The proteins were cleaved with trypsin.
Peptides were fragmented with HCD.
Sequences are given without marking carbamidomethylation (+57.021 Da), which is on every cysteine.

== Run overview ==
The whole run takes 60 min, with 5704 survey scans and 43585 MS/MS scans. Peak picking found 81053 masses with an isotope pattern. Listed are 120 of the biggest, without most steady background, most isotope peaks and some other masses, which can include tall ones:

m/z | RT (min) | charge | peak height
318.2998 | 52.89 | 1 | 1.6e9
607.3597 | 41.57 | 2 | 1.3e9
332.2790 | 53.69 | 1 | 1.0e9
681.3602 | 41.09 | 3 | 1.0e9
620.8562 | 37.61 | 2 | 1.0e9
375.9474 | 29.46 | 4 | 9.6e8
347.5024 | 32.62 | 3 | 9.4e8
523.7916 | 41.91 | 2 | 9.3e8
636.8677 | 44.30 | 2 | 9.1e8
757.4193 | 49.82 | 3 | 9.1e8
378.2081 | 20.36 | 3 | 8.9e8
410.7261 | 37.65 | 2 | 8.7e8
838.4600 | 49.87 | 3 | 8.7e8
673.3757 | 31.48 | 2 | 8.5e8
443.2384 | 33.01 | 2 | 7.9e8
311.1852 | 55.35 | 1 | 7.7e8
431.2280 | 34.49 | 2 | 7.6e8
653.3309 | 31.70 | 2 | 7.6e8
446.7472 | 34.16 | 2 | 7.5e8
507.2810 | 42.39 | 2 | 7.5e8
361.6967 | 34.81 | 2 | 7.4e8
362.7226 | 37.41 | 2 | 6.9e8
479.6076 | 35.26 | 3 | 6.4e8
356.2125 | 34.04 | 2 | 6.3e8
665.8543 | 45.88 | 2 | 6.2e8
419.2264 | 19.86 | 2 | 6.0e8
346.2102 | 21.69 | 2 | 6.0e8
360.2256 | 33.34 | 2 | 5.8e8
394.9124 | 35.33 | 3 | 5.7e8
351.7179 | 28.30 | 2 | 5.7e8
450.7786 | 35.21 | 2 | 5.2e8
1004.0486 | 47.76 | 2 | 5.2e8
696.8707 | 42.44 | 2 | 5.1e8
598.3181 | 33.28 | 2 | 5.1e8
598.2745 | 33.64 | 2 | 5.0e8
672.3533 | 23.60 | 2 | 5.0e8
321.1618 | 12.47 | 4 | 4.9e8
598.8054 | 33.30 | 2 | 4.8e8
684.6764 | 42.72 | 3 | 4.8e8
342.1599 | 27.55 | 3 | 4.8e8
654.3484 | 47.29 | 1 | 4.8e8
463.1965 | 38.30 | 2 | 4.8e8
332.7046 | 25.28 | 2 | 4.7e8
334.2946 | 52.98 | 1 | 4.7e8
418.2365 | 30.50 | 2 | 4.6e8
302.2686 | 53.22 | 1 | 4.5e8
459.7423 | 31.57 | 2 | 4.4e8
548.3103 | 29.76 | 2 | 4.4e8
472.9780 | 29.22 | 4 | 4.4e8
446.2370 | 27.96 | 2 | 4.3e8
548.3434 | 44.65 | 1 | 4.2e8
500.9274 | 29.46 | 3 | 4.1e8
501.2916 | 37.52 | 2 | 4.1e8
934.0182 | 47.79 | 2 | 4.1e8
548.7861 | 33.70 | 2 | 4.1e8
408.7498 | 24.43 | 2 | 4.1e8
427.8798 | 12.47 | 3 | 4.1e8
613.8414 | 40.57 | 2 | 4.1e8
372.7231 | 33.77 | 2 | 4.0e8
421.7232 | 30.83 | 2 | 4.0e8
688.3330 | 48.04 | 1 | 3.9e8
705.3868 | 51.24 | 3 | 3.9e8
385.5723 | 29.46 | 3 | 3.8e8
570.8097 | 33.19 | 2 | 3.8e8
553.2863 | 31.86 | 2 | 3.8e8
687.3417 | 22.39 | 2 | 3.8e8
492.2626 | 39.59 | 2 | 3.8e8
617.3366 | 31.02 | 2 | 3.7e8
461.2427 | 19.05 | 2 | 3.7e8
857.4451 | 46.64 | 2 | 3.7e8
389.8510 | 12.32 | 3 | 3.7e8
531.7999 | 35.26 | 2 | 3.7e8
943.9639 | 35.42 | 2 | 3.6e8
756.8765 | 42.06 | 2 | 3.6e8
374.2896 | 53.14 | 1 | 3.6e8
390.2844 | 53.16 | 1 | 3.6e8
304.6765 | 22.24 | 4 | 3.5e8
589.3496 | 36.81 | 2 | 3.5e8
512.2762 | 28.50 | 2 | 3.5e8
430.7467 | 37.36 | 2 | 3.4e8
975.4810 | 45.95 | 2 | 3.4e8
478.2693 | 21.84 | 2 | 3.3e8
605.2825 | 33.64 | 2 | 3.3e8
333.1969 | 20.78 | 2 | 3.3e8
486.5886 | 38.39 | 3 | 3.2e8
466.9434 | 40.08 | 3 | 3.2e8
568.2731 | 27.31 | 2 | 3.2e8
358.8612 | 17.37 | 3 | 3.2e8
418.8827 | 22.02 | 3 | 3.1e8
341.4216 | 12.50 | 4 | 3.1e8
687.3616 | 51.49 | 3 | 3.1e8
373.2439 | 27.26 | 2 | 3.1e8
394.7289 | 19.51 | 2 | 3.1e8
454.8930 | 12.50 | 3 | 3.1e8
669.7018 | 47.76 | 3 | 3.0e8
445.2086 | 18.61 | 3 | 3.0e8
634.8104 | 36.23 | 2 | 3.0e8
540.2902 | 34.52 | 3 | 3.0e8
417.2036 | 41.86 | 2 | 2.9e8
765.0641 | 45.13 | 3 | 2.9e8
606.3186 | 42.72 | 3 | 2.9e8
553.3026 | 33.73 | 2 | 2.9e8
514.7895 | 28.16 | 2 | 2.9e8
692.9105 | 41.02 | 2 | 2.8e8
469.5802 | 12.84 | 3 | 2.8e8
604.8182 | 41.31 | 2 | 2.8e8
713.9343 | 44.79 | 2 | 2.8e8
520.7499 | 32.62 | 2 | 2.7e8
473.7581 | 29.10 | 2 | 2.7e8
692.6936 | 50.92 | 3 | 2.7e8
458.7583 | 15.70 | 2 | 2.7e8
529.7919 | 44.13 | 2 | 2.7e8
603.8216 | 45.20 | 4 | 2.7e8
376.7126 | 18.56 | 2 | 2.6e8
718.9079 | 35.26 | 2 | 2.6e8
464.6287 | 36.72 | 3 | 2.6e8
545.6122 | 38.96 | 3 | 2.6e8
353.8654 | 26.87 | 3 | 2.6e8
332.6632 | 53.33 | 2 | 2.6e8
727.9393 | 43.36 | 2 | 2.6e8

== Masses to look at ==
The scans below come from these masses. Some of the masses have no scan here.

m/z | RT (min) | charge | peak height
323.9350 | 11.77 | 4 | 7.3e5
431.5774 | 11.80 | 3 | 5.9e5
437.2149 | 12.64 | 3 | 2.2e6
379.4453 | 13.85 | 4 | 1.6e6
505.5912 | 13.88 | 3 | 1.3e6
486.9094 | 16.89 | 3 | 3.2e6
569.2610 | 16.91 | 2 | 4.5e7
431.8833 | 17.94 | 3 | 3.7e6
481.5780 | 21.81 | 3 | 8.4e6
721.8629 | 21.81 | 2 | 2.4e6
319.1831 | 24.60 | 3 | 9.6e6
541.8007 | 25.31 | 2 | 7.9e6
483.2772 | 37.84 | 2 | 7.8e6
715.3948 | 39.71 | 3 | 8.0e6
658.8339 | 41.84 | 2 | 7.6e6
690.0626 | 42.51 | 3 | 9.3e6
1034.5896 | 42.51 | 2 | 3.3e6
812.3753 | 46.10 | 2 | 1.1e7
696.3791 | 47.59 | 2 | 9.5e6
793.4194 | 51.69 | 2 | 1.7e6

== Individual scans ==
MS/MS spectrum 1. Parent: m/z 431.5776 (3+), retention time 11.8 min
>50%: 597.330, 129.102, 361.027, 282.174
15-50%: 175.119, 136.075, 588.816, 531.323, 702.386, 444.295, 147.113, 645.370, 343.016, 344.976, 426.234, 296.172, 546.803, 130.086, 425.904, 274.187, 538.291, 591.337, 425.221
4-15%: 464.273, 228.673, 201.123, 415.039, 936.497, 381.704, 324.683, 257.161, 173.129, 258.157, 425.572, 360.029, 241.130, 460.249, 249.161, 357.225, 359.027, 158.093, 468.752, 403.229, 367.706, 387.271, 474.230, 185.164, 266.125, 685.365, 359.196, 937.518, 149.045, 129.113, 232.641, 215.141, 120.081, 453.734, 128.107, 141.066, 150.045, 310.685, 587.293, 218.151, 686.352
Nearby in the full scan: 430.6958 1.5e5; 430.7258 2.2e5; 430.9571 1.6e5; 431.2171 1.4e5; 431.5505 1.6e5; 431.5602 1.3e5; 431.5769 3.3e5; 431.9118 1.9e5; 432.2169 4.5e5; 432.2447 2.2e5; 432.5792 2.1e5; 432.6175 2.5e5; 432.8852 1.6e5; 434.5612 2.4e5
Sequence: VTRPHGNSGIVR
Est. probability: 0.99
Not ruled out: n/a
Annotation: 129.113 [Imm-R]; 158.093 [y1-NH3]; 173.129 [a2]; 175.119 [y1]; 201.123 [b2]; 257.161 [y2-NH3]; 258.157 [TR internal]; 274.187 [y2]; 296.172 [b5++]; 324.683 [b6++]; 357.225 [b3]; 381.704 [b7++]; 387.271 [y3]; 425.221 [b8++]; 425.572 [precursor-H2O+++]; 425.904 [precursor-NH3+++]; 426.234 [precursor-NH3+++ iso1]; 444.295 [y4]; 453.734 [b9++]; 460.249 [y9-NH3++]; 468.752 [y9++]; 531.323 [y5]; 538.291 [y10-NH3++]; 546.803 [y10++]; 588.816 [y11-NH3++]; 591.337 [b5]; 597.330 [y11++]; 645.370 [y6]; 685.365 [y7-NH3]; 702.386 [y7]; 936.497 [y9]

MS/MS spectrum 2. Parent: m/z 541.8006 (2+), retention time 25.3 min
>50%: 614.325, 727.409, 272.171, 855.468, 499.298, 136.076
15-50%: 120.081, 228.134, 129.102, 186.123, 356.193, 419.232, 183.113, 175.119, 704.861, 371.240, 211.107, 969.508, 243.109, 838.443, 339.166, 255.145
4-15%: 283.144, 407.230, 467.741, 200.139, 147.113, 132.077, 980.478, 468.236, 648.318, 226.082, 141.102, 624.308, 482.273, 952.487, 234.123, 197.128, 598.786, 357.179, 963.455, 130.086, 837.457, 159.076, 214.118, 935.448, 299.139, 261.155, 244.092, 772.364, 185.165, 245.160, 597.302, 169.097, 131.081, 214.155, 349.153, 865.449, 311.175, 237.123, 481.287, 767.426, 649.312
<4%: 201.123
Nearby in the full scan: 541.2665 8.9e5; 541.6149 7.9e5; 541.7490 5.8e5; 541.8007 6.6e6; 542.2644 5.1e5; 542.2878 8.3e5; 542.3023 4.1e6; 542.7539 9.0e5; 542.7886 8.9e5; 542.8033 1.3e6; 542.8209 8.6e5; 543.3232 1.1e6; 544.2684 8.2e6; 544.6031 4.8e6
Sequence: LNQLDQVPR
Est. probability: 0.99
Not ruled out: n/a
Annotation: 175.119 [y1]; 197.128 [VP internal]; 200.139 [a2]; 211.107 [b2-NH3]; 228.134 [b2]; 243.109 [NQ internal]; 244.092 [DQ internal]; 255.145 [y2-NH3]; 272.171 [y2]; 339.166 [b3-NH3]; 356.193 [b3]; 357.179 [QLD internal]; 371.240 [y3]; 419.232 [y7-H2O++]; 481.287 [y4-H2O]; 482.273 [y4-NH3]; 499.298 [y4]; 597.302 [y5-NH3]; 614.325 [y5]; 727.409 [y6]; 837.457 [y7-H2O]; 838.443 [y7-NH3]; 855.468 [y7]; 952.487 [y8-NH3]; 969.508 [y8]

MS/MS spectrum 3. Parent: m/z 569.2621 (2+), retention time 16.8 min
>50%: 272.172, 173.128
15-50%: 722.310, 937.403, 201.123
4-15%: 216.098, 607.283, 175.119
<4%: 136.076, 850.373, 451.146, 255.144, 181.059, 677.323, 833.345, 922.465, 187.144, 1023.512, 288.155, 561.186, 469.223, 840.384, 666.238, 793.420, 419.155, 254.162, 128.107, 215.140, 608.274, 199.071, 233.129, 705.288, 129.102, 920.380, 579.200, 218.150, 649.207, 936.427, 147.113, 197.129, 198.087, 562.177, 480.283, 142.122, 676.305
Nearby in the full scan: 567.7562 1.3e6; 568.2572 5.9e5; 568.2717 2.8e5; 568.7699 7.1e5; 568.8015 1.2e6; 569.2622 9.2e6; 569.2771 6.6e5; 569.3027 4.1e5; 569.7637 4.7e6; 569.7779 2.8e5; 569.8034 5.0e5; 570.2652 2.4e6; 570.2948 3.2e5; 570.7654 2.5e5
Sequence: SISQN[Deamidated]GYDPR
Est. probability: 0.98
Not ruled out: n/a
Annotation: 136.076 [Imm-Y]; 173.128 [a2]; 175.119 [y1]; 198.087 [SQ-H2O internal]; 201.123 [b2]; 216.098 [SQ internal]; 254.162 [y2-H2O]; 255.144 [y2-NH3]; 272.172 [y2]; 288.155 [b3]; 451.146 [N[Deamidated]GYD internal]; 607.283 [y5]; 705.288 [y6-NH3]; 722.310 [y6]; 833.345 [y7-NH3]; 850.373 [y7]; 920.380 [y8-NH3]; 937.403 [y8]

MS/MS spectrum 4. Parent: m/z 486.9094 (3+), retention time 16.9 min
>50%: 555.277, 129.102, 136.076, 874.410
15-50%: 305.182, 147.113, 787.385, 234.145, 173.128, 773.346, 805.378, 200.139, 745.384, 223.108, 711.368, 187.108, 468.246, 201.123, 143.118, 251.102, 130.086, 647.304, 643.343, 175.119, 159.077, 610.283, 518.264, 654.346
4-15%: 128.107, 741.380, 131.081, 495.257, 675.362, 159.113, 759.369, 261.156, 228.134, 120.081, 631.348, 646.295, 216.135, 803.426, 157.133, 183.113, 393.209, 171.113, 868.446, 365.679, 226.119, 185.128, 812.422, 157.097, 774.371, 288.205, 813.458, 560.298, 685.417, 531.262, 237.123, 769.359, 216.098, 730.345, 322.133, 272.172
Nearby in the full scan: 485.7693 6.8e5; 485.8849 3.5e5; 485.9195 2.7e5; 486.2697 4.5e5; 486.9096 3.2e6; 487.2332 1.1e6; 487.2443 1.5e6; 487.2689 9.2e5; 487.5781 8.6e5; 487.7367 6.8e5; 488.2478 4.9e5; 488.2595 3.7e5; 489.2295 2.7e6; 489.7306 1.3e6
Sequence: KLM[Oxidation]EETGVSYASK
Est. probability: 0.99
Not ruled out: n/a
Annotation: 129.102 [y1-H2O]; 130.086 [y1-NH3]; 136.076 [Imm-Y]; 147.113 [y1]; 216.135 [y2-H2O]; 234.145 [y2]; 305.182 [y3]; 365.679 [b6-H2O++]; 468.246 [y4]; 518.264 [b4]; 555.277 [y5]; 647.304 [b5]; 654.346 [y6]; 711.368 [y7]; 730.345 [b6-H2O]; 741.380 [b7-CH4SO]; 805.378 [b7]; 812.422 [y8]

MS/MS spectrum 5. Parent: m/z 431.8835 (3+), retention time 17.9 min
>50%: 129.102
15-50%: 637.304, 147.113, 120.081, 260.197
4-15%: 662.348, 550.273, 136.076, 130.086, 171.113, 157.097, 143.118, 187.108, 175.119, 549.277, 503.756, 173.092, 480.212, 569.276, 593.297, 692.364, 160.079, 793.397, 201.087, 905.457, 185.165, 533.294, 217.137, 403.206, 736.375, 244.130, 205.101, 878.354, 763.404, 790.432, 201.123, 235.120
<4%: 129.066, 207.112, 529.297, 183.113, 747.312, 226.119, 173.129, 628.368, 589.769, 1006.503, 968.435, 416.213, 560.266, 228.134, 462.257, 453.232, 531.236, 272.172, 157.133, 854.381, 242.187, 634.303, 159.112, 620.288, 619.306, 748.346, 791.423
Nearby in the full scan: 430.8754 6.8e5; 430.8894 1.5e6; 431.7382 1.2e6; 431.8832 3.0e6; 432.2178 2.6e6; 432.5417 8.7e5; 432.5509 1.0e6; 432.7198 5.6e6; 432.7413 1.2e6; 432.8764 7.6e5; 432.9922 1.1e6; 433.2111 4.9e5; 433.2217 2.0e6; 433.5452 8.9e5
Sequence: GVMTDKEASDLK
Est. probability: 0.99
Not ruled out: n/a
Annotation: 129.102 [a2]; 130.086 [y1-NH3]; 147.113 [y1]; 157.097 [b2]; 173.092 [EA-CO internal]; 201.087 [EA internal]; 242.187 [y2-H2O]; 244.130 [DK internal]; 260.197 [y2]; 416.213 [KEAS internal]; 453.232 [y8++]; 462.257 [y4]; 503.756 [y9++]; 533.294 [y5]; 560.266 [y10-H2O++]; 569.276 [y10++]; 790.432 [y7]; 905.457 [y8]; 1006.503 [y9]

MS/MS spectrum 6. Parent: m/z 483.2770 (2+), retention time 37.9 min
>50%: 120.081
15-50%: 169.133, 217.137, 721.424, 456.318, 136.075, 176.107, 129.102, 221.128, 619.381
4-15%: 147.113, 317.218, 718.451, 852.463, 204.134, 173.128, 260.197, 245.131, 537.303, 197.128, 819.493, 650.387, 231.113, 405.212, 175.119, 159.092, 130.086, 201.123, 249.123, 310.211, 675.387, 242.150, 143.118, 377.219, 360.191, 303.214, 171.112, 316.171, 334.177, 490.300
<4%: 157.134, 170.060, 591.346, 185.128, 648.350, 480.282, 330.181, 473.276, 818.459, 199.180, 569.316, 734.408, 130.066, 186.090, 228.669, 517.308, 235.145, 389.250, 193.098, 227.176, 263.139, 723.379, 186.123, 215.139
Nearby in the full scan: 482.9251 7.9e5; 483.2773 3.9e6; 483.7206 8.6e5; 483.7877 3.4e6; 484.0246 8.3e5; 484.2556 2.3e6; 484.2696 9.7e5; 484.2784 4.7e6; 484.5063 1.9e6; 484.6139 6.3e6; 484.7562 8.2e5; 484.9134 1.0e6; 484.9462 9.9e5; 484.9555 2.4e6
Sequence: IMALGYLGK
Est. probability: 0.99
Not ruled out: n/a
Annotation: 129.102 [y1-H2O]; 130.086 [y1-NH3]; 136.075 [Imm-Y]; 147.113 [y1]; 186.123 [y2-H2O]; 204.134 [y2]; 217.137 [a2]; 242.150 [ALG internal]; 245.131 [b2]; 316.171 [b3]; 317.218 [y3]; 334.177 [LGY internal]; 405.212 [ALGY internal]; 480.282 [y4]; 537.303 [y5]; 650.387 [y6]; 721.424 [y7]; 852.463 [y8]

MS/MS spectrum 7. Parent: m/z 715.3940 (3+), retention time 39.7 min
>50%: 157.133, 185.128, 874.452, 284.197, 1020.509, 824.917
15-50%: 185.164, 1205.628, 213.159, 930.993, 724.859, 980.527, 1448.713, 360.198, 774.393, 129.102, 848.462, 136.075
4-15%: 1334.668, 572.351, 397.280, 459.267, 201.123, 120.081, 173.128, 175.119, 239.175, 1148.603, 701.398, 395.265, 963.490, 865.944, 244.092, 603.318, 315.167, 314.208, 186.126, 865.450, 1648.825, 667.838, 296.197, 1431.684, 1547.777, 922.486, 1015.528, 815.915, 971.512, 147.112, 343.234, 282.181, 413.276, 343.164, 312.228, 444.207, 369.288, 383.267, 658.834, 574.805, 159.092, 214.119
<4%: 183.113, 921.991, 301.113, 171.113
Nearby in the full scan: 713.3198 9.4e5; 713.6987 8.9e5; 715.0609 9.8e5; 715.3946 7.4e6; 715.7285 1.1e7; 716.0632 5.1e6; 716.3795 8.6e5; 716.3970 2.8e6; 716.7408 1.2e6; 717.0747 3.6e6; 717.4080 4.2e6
Sequence: AIVIVTVNEGKGDFELVGQR
Est. probability: 0.99
Not ruled out: n/a
Annotation: 120.081 [Imm-F]; 157.133 [a2]; 173.128 [VT-CO internal]; 175.119 [y1]; 183.113 [VT-H2O internal]; 185.128 [b2]; 185.164 [IV-CO internal]; 201.123 [VT internal]; 213.159 [IV internal]; 214.119 [VN internal]; 244.092 [NE internal]; 284.197 [b3]; 296.197 [IVT-H2O internal]; 301.113 [NEG internal]; 312.228 [VIV internal]; 314.208 [IVT internal]; 315.167 [TVN internal]; 343.164 [VNE internal]; 360.198 [y3]; 369.288 [a4]; 397.280 [b4]; 413.276 [VIVT internal]; 444.207 [TVNE internal]; 459.267 [y4]; 572.351 [y5]; 574.805 [y10++]; 603.318 [y11++]; 658.834 [y12-H2O++]; 667.838 [y12++]; 701.398 [y6]; 724.859 [y13++]; 774.393 [y14++]; 815.915 [y15-H2O++]; 824.917 [y15++]; 848.462 [y7]; 865.450 [y16-H2O++]; 865.944 [y16-NH3++]; 874.452 [y16++]; 921.991 [y17-H2O++]; 922.486 [y17-NH3++]; 930.993 [y17++]; 963.490 [y8]; 980.527 [y18++]; 1020.509 [y9]; 1148.603 [y10]; 1205.628 [y11]; 1334.668 [y12]; 1431.684 [y13-NH3]; 1448.713 [y13]; 1547.777 [y14]; 1648.825 [y15]

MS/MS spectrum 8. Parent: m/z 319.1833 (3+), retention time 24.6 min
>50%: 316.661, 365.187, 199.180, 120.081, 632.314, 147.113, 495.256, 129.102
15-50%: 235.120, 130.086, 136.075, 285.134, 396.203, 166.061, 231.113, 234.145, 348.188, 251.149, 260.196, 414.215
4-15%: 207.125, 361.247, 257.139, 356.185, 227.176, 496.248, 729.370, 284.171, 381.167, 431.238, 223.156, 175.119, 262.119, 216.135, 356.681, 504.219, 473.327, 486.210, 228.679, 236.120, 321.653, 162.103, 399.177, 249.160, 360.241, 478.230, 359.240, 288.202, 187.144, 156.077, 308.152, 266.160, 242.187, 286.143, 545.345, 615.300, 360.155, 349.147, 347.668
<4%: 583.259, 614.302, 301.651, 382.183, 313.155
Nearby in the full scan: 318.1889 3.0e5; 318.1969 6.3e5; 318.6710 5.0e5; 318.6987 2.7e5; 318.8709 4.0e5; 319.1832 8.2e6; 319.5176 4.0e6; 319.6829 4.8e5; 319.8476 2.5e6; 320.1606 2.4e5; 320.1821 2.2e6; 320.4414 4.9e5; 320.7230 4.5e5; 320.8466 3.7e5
Sequence: LLPHFNSK
Est. probability: 0.99
Not ruled out: n/a
Annotation: 120.081 [Imm-F]; 129.102 [y1-H2O]; 130.086 [y1-NH3]; 147.113 [y1]; 199.180 [a2]; 207.125 [PH-CO internal]; 216.135 [y2-H2O]; 227.176 [b2]; 234.145 [y2]; 235.120 [PH internal]; 257.139 [HF-CO internal]; 262.119 [FN internal]; 285.134 [HF internal]; 308.152 [y5-NH3++]; 316.661 [y5++]; 348.188 [y3]; 349.147 [FNS internal]; 356.185 [y6-H2O++]; 365.187 [y6++]; 399.177 [HFN internal]; 478.230 [y4-NH3]; 486.210 [HFNS internal]; 495.256 [y4]; 583.259 [PHFNS internal]; 614.302 [y5-H2O]; 632.314 [y5]; 729.370 [y6]

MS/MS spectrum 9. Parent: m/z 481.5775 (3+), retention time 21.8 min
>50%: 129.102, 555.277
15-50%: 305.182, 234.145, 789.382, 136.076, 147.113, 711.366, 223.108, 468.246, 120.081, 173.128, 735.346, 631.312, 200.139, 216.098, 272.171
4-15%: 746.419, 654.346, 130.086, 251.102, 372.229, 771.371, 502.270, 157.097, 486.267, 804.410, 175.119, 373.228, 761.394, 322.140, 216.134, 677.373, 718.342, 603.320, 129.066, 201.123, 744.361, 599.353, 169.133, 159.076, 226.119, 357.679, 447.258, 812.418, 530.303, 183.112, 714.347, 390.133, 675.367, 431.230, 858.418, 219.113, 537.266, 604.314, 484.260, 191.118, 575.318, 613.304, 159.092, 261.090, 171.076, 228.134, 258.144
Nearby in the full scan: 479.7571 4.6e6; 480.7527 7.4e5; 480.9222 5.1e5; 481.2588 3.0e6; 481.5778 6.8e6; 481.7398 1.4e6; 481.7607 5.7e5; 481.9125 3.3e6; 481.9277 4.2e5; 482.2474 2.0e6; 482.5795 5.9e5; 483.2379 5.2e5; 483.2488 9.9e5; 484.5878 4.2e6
Compared with scan 4, the neutral mass is about 16.00 Da lighter. Recurring here: that scan's y1, y2, y3, y4, y5, y6, y7 and y8. Moved by the same mass: scan 4's b4 to 502.270, b5 to 631.312, b7 to 789.382.
Sequence: KLMEETGVSYASK
Est. probability: 0.99
Not ruled out: n/a
Annotation: 129.102 [y1-H2O]; 130.086 [y1-NH3]; 136.076 [Imm-Y]; 147.113 [y1]; 157.097 [GV internal]; 159.076 [TG internal]; 216.134 [y2-H2O]; 223.108 [SY-CO internal]; 234.145 [y2]; 251.102 [SY internal]; 258.144 [TGV internal]; 261.090 [ME internal]; 305.182 [y3]; 322.140 [SYA internal]; 357.679 [b6-H2O++]; 373.228 [b3]; 390.133 [MEE internal]; 468.246 [y4]; 484.260 [b4-H2O]; 502.270 [b4]; 537.266 [y5-H2O]; 555.277 [y5]; 603.320 [a5]; 613.304 [b5-H2O]; 631.312 [b5]; 654.346 [y6]; 711.366 [y7]; 714.347 [b6-H2O]; 771.371 [b7-H2O]; 789.382 [b7]; 812.418 [y8]

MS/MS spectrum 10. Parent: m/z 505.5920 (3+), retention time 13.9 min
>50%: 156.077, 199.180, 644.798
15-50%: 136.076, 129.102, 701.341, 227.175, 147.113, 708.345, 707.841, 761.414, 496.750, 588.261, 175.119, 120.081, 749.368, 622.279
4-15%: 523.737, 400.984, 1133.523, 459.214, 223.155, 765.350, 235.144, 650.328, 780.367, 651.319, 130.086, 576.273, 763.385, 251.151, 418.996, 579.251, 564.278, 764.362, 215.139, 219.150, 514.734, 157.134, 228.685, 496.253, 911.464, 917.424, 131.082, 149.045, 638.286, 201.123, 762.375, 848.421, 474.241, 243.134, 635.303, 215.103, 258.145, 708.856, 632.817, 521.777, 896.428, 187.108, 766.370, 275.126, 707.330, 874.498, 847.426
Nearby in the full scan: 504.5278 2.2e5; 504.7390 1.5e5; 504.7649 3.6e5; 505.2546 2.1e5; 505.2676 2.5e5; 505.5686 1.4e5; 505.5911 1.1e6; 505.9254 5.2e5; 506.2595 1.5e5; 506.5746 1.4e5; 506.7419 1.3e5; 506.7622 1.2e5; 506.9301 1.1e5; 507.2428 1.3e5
Sequence: ILLEEHEKETHH
Est. probability: 0.99
Not ruled out: n/a
Annotation: 156.077 [y1]; 199.180 [a2]; 227.175 [b2]; 275.126 [y2-H2O]; 459.214 [y7++]; 496.253 [KETH internal]; 514.734 [y8-H2O++]; 523.737 [y8++]; 579.251 [y9-H2O++]; 588.261 [y9++]; 644.798 [y10++]; 651.319 [y5]; 701.341 [y11++]; 780.367 [y6]; 917.424 [y7]

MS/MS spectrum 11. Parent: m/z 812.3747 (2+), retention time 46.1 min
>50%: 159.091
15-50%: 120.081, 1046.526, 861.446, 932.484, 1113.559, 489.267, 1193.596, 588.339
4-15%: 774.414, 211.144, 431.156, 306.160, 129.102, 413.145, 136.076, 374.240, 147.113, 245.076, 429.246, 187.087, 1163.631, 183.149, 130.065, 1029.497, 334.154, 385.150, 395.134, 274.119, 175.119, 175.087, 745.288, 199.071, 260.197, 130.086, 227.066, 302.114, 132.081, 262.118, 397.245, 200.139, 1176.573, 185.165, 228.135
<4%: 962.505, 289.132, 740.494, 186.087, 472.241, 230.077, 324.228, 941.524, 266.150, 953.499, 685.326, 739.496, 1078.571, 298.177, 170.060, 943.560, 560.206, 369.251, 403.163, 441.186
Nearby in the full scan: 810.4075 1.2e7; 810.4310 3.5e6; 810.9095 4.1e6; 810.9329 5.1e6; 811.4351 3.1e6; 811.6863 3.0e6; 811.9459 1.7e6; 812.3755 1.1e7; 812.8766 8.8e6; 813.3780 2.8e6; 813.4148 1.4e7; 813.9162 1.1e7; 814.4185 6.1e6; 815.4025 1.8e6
Sequence: EDWFNASWVDNLK
Est. probability: 0.99
Not ruled out: n/a
Annotation: 120.081 [Imm-F]; 129.102 [y1-H2O]; 130.086 [y1-NH3]; 147.113 [y1]; 159.091 [Imm-W]; 186.087 [NA internal]; 200.139 [NL-CO internal]; 227.066 [b2-H2O]; 228.135 [NL internal]; 230.077 [DN internal]; 245.076 [b2]; 260.197 [y2]; 262.118 [FN internal]; 274.119 [SW internal]; 302.114 [DW internal]; 306.160 [WF-CO internal]; 334.154 [WF internal]; 374.240 [y3]; 403.163 [a3]; 413.145 [b3-H2O]; 431.156 [b3]; 472.241 [y4-NH3]; 489.267 [y4]; 588.339 [y5]; 745.288 [b6-H2O]; 774.414 [y6]; 861.446 [y7]; 932.484 [y8]; 1029.497 [y9-NH3]; 1046.526 [y9]; 1176.573 [y10-NH3]; 1193.596 [y10]

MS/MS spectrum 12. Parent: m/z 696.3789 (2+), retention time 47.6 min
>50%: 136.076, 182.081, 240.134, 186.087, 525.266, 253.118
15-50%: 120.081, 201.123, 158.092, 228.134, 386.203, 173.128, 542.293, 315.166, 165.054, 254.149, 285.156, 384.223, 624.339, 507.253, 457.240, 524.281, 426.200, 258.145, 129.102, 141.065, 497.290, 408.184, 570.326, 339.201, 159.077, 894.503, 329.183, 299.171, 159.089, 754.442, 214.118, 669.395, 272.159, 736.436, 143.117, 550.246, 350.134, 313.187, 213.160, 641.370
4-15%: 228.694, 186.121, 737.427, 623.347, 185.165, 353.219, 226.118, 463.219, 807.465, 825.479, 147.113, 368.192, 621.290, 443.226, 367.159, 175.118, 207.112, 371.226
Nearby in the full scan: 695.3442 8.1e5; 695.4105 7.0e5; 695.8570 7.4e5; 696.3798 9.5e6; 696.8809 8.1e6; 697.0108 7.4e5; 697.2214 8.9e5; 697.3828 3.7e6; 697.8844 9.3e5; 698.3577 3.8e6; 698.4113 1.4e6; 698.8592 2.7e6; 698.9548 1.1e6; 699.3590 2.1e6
Sequence: GTVANVVLASLNAY
Est. probability: 0.99
Not ruled out: n/a
Annotation: 136.076 [Imm-Y]; 141.065 [b2-H2O]; 158.092 [AN-CO internal]; 159.077 [b2]; 173.128 [TV-CO internal]; 182.081 [y1]; 185.165 [VL-CO internal]; 186.087 [AN internal]; 201.123 [TV internal]; 213.160 [VL internal]; 214.118 [NV internal]; 228.134 [LN internal]; 240.134 [b3-H2O]; 253.118 [y2]; 254.149 [TVA-H2O internal]; 258.145 [b3]; 272.159 [TVA internal]; 285.156 [VAN internal]; 299.171 [LNA internal]; 313.187 [NVV internal]; 315.166 [SLN internal]; 329.183 [b4]; 350.134 [y3-NH3]; 367.159 [y3]; 371.226 [VLAS internal]; 384.223 [VANV internal]; 386.203 [TVAN internal]; 426.200 [b5-NH3]; 443.226 [b5]; 463.219 [y4-NH3]; 524.281 [b6-H2O]; 525.266 [b6-NH3]; 542.293 [b6]; 550.246 [y5-NH3]; 621.290 [y6-NH3]; 623.347 [b7-H2O]; 624.339 [b7-NH3]; 641.370 [b7]; 736.436 [b8-H2O]; 737.427 [b8-NH3]; 754.442 [b8]; 807.465 [b9-H2O]; 825.479 [b9]; 894.503 [b10-H2O]

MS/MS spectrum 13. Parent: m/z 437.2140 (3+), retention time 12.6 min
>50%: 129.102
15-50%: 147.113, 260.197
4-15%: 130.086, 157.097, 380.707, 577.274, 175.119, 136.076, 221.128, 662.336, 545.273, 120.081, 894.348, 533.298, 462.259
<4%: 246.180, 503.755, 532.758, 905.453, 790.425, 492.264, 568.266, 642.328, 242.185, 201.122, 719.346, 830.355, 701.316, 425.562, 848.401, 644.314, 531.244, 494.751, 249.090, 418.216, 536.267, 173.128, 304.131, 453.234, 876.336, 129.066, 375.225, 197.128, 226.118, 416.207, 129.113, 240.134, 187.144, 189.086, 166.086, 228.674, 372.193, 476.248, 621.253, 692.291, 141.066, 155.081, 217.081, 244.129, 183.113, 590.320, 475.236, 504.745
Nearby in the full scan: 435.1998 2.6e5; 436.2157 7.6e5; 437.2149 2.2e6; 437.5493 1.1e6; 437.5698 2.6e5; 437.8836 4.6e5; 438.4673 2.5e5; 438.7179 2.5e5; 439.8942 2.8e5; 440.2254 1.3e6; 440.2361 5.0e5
Relative to scan 5, this peptide measures about 15.99 Da heavier. Shared peaks include that scan's y1, y2, y4, y5, y7, y8, y8++ and y9++. Shifted by that mass, divided by the ion's charge: that scan's y10++ to 577.274.
Sequence: GVM[Oxidation]TDKEASDLK
Est. probability: 0.99
Not ruled out: n/a
Annotation: 129.102 [a2]; 130.086 [y1-NH3]; 147.113 [y1]; 157.097 [b2]; 189.086 [TD-CO internal]; 217.081 [TD internal]; 240.134 [b3-CH4SO]; 242.185 [y2-H2O]; 244.129 [DK internal]; 249.090 [M[Oxidation]T internal]; 260.197 [y2]; 304.131 [b3]; 375.225 [y3]; 453.234 [y8++]; 462.259 [y4]; 494.751 [y9-H2O++]; 503.755 [y9++]; 533.298 [y5]; 545.273 [y10-CH4SO++]; 568.266 [y10-H2O++]; 577.274 [y10++]; 644.314 [y6-H2O]; 662.336 [y6]; 790.425 [y7]; 905.453 [y8]

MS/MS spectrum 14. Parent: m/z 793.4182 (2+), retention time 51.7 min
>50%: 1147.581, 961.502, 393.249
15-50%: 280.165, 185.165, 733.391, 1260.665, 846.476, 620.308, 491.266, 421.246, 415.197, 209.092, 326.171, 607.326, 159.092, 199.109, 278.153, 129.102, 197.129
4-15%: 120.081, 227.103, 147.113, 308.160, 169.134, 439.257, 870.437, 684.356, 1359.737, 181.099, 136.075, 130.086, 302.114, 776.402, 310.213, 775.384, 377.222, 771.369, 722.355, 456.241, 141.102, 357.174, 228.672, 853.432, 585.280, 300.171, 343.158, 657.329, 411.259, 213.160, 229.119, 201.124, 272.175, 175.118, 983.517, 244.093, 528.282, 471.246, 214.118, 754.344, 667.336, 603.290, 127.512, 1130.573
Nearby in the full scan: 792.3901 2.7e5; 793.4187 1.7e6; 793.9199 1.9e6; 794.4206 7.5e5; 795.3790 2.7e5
Sequence: EPVIWDILENVMK
Est. probability: 0.99
Not ruled out: n/a
Annotation: 129.102 [y1-H2O]; 130.086 [y1-NH3]; 147.113 [y1]; 159.092 [Imm-W]; 169.134 [PV-CO internal]; 185.165 [VI-CO internal]; 197.129 [PV internal]; 199.109 [a2]; 201.124 [DI-CO internal]; 209.092 [b2-H2O]; 213.160 [VI internal]; 214.118 [NV internal]; 227.103 [b2]; 229.119 [DI internal]; 244.093 [EN internal]; 272.175 [IW-CO internal]; 278.153 [y2]; 300.171 [IW internal]; 302.114 [WD internal]; 308.160 [b3-H2O]; 310.213 [PVI internal]; 326.171 [b3]; 377.222 [y3]; 411.259 [a4]; 415.197 [IWD internal]; 421.246 [b4-H2O]; 439.257 [b4]; 471.246 [DILE internal]; 491.266 [y4]; 528.282 [IWDI internal]; 607.326 [b5-H2O]; 620.308 [y5]; 722.355 [b6-H2O]; 733.391 [y6]; 846.476 [y7]; 961.502 [y8]; 1147.581 [y9]; 1260.665 [y10]; 1359.737 [y11]

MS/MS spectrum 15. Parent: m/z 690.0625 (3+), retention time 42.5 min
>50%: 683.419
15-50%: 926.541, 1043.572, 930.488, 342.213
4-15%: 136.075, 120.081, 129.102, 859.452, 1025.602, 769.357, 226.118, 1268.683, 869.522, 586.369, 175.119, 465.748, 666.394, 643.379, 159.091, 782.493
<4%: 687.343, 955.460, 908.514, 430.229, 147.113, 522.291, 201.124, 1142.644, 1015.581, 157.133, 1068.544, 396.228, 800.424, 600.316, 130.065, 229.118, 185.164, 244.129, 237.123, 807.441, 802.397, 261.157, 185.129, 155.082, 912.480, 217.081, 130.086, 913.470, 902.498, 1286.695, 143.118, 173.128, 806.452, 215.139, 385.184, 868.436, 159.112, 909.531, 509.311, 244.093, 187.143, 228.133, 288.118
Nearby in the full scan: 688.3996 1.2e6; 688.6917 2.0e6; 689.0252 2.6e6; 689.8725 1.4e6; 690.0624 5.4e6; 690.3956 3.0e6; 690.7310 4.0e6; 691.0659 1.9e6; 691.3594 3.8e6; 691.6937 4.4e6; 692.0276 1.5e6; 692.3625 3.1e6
Sequence: KISTNVTDALVGSVPGLQLR
Est. probability: 0.99
Not ruled out: n/a
Annotation: 155.082 [PG internal]; 157.133 [AL-CO internal]; 173.128 [IS-CO internal]; 175.119 [y1]; 185.129 [AL internal]; 201.124 [IS internal]; 217.081 [TD internal]; 226.118 [VGS-H2O internal]; 244.129 [VGS internal]; 288.118 [TDA internal]; 342.213 [y6++]; 430.229 [b8++]; 465.748 [b9++]; 509.311 [PGLQL internal]; 522.291 [b10++]; 586.369 [y5]; 643.379 [b6]; 666.394 [y6-NH3]; 683.419 [y6]; 782.493 [y7]; 859.452 [b8]; 869.522 [y8]; 902.498 [a9]; 912.480 [b9-H2O]; 913.470 [b9-NH3]; 926.541 [y9]; 930.488 [b9]; 1015.581 [a10]; 1025.602 [y10]; 1043.572 [b10]; 1142.644 [b11]; 1268.683 [b13-H2O]; 1286.695 [b13]

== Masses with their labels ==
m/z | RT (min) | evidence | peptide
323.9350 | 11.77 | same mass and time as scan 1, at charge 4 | VTRPHGNSGIVR
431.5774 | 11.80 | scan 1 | VTRPHGNSGIVR
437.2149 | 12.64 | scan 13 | GVM[Oxidation]TDKEASDLK
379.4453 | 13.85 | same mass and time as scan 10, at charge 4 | ILLEEHEKETHH
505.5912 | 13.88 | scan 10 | ILLEEHEKETHH
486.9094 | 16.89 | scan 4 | KLM[Oxidation]EETGVSYASK
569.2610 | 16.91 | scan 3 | SISQN[Deamidated]GYDPR
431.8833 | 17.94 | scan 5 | GVMTDKEASDLK
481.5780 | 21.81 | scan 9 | KLMEETGVSYASK
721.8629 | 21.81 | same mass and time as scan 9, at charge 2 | KLMEETGVSYASK
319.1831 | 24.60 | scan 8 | LLPHFNSK
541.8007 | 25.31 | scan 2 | LNQLDQVPR
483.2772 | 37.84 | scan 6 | IMALGYLGK
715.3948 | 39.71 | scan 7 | AIVIVTVNEGKGDFELVGQR
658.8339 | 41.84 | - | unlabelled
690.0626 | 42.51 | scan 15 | KISTNVTDALVGSVPGLQLR
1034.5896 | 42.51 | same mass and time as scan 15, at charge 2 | KISTNVTDALVGSVPGLQLR
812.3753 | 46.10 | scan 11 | EDWFNASWVDNLK
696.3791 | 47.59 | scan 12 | GTVANVVLASLNAY
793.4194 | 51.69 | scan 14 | EPVIWDILENVMK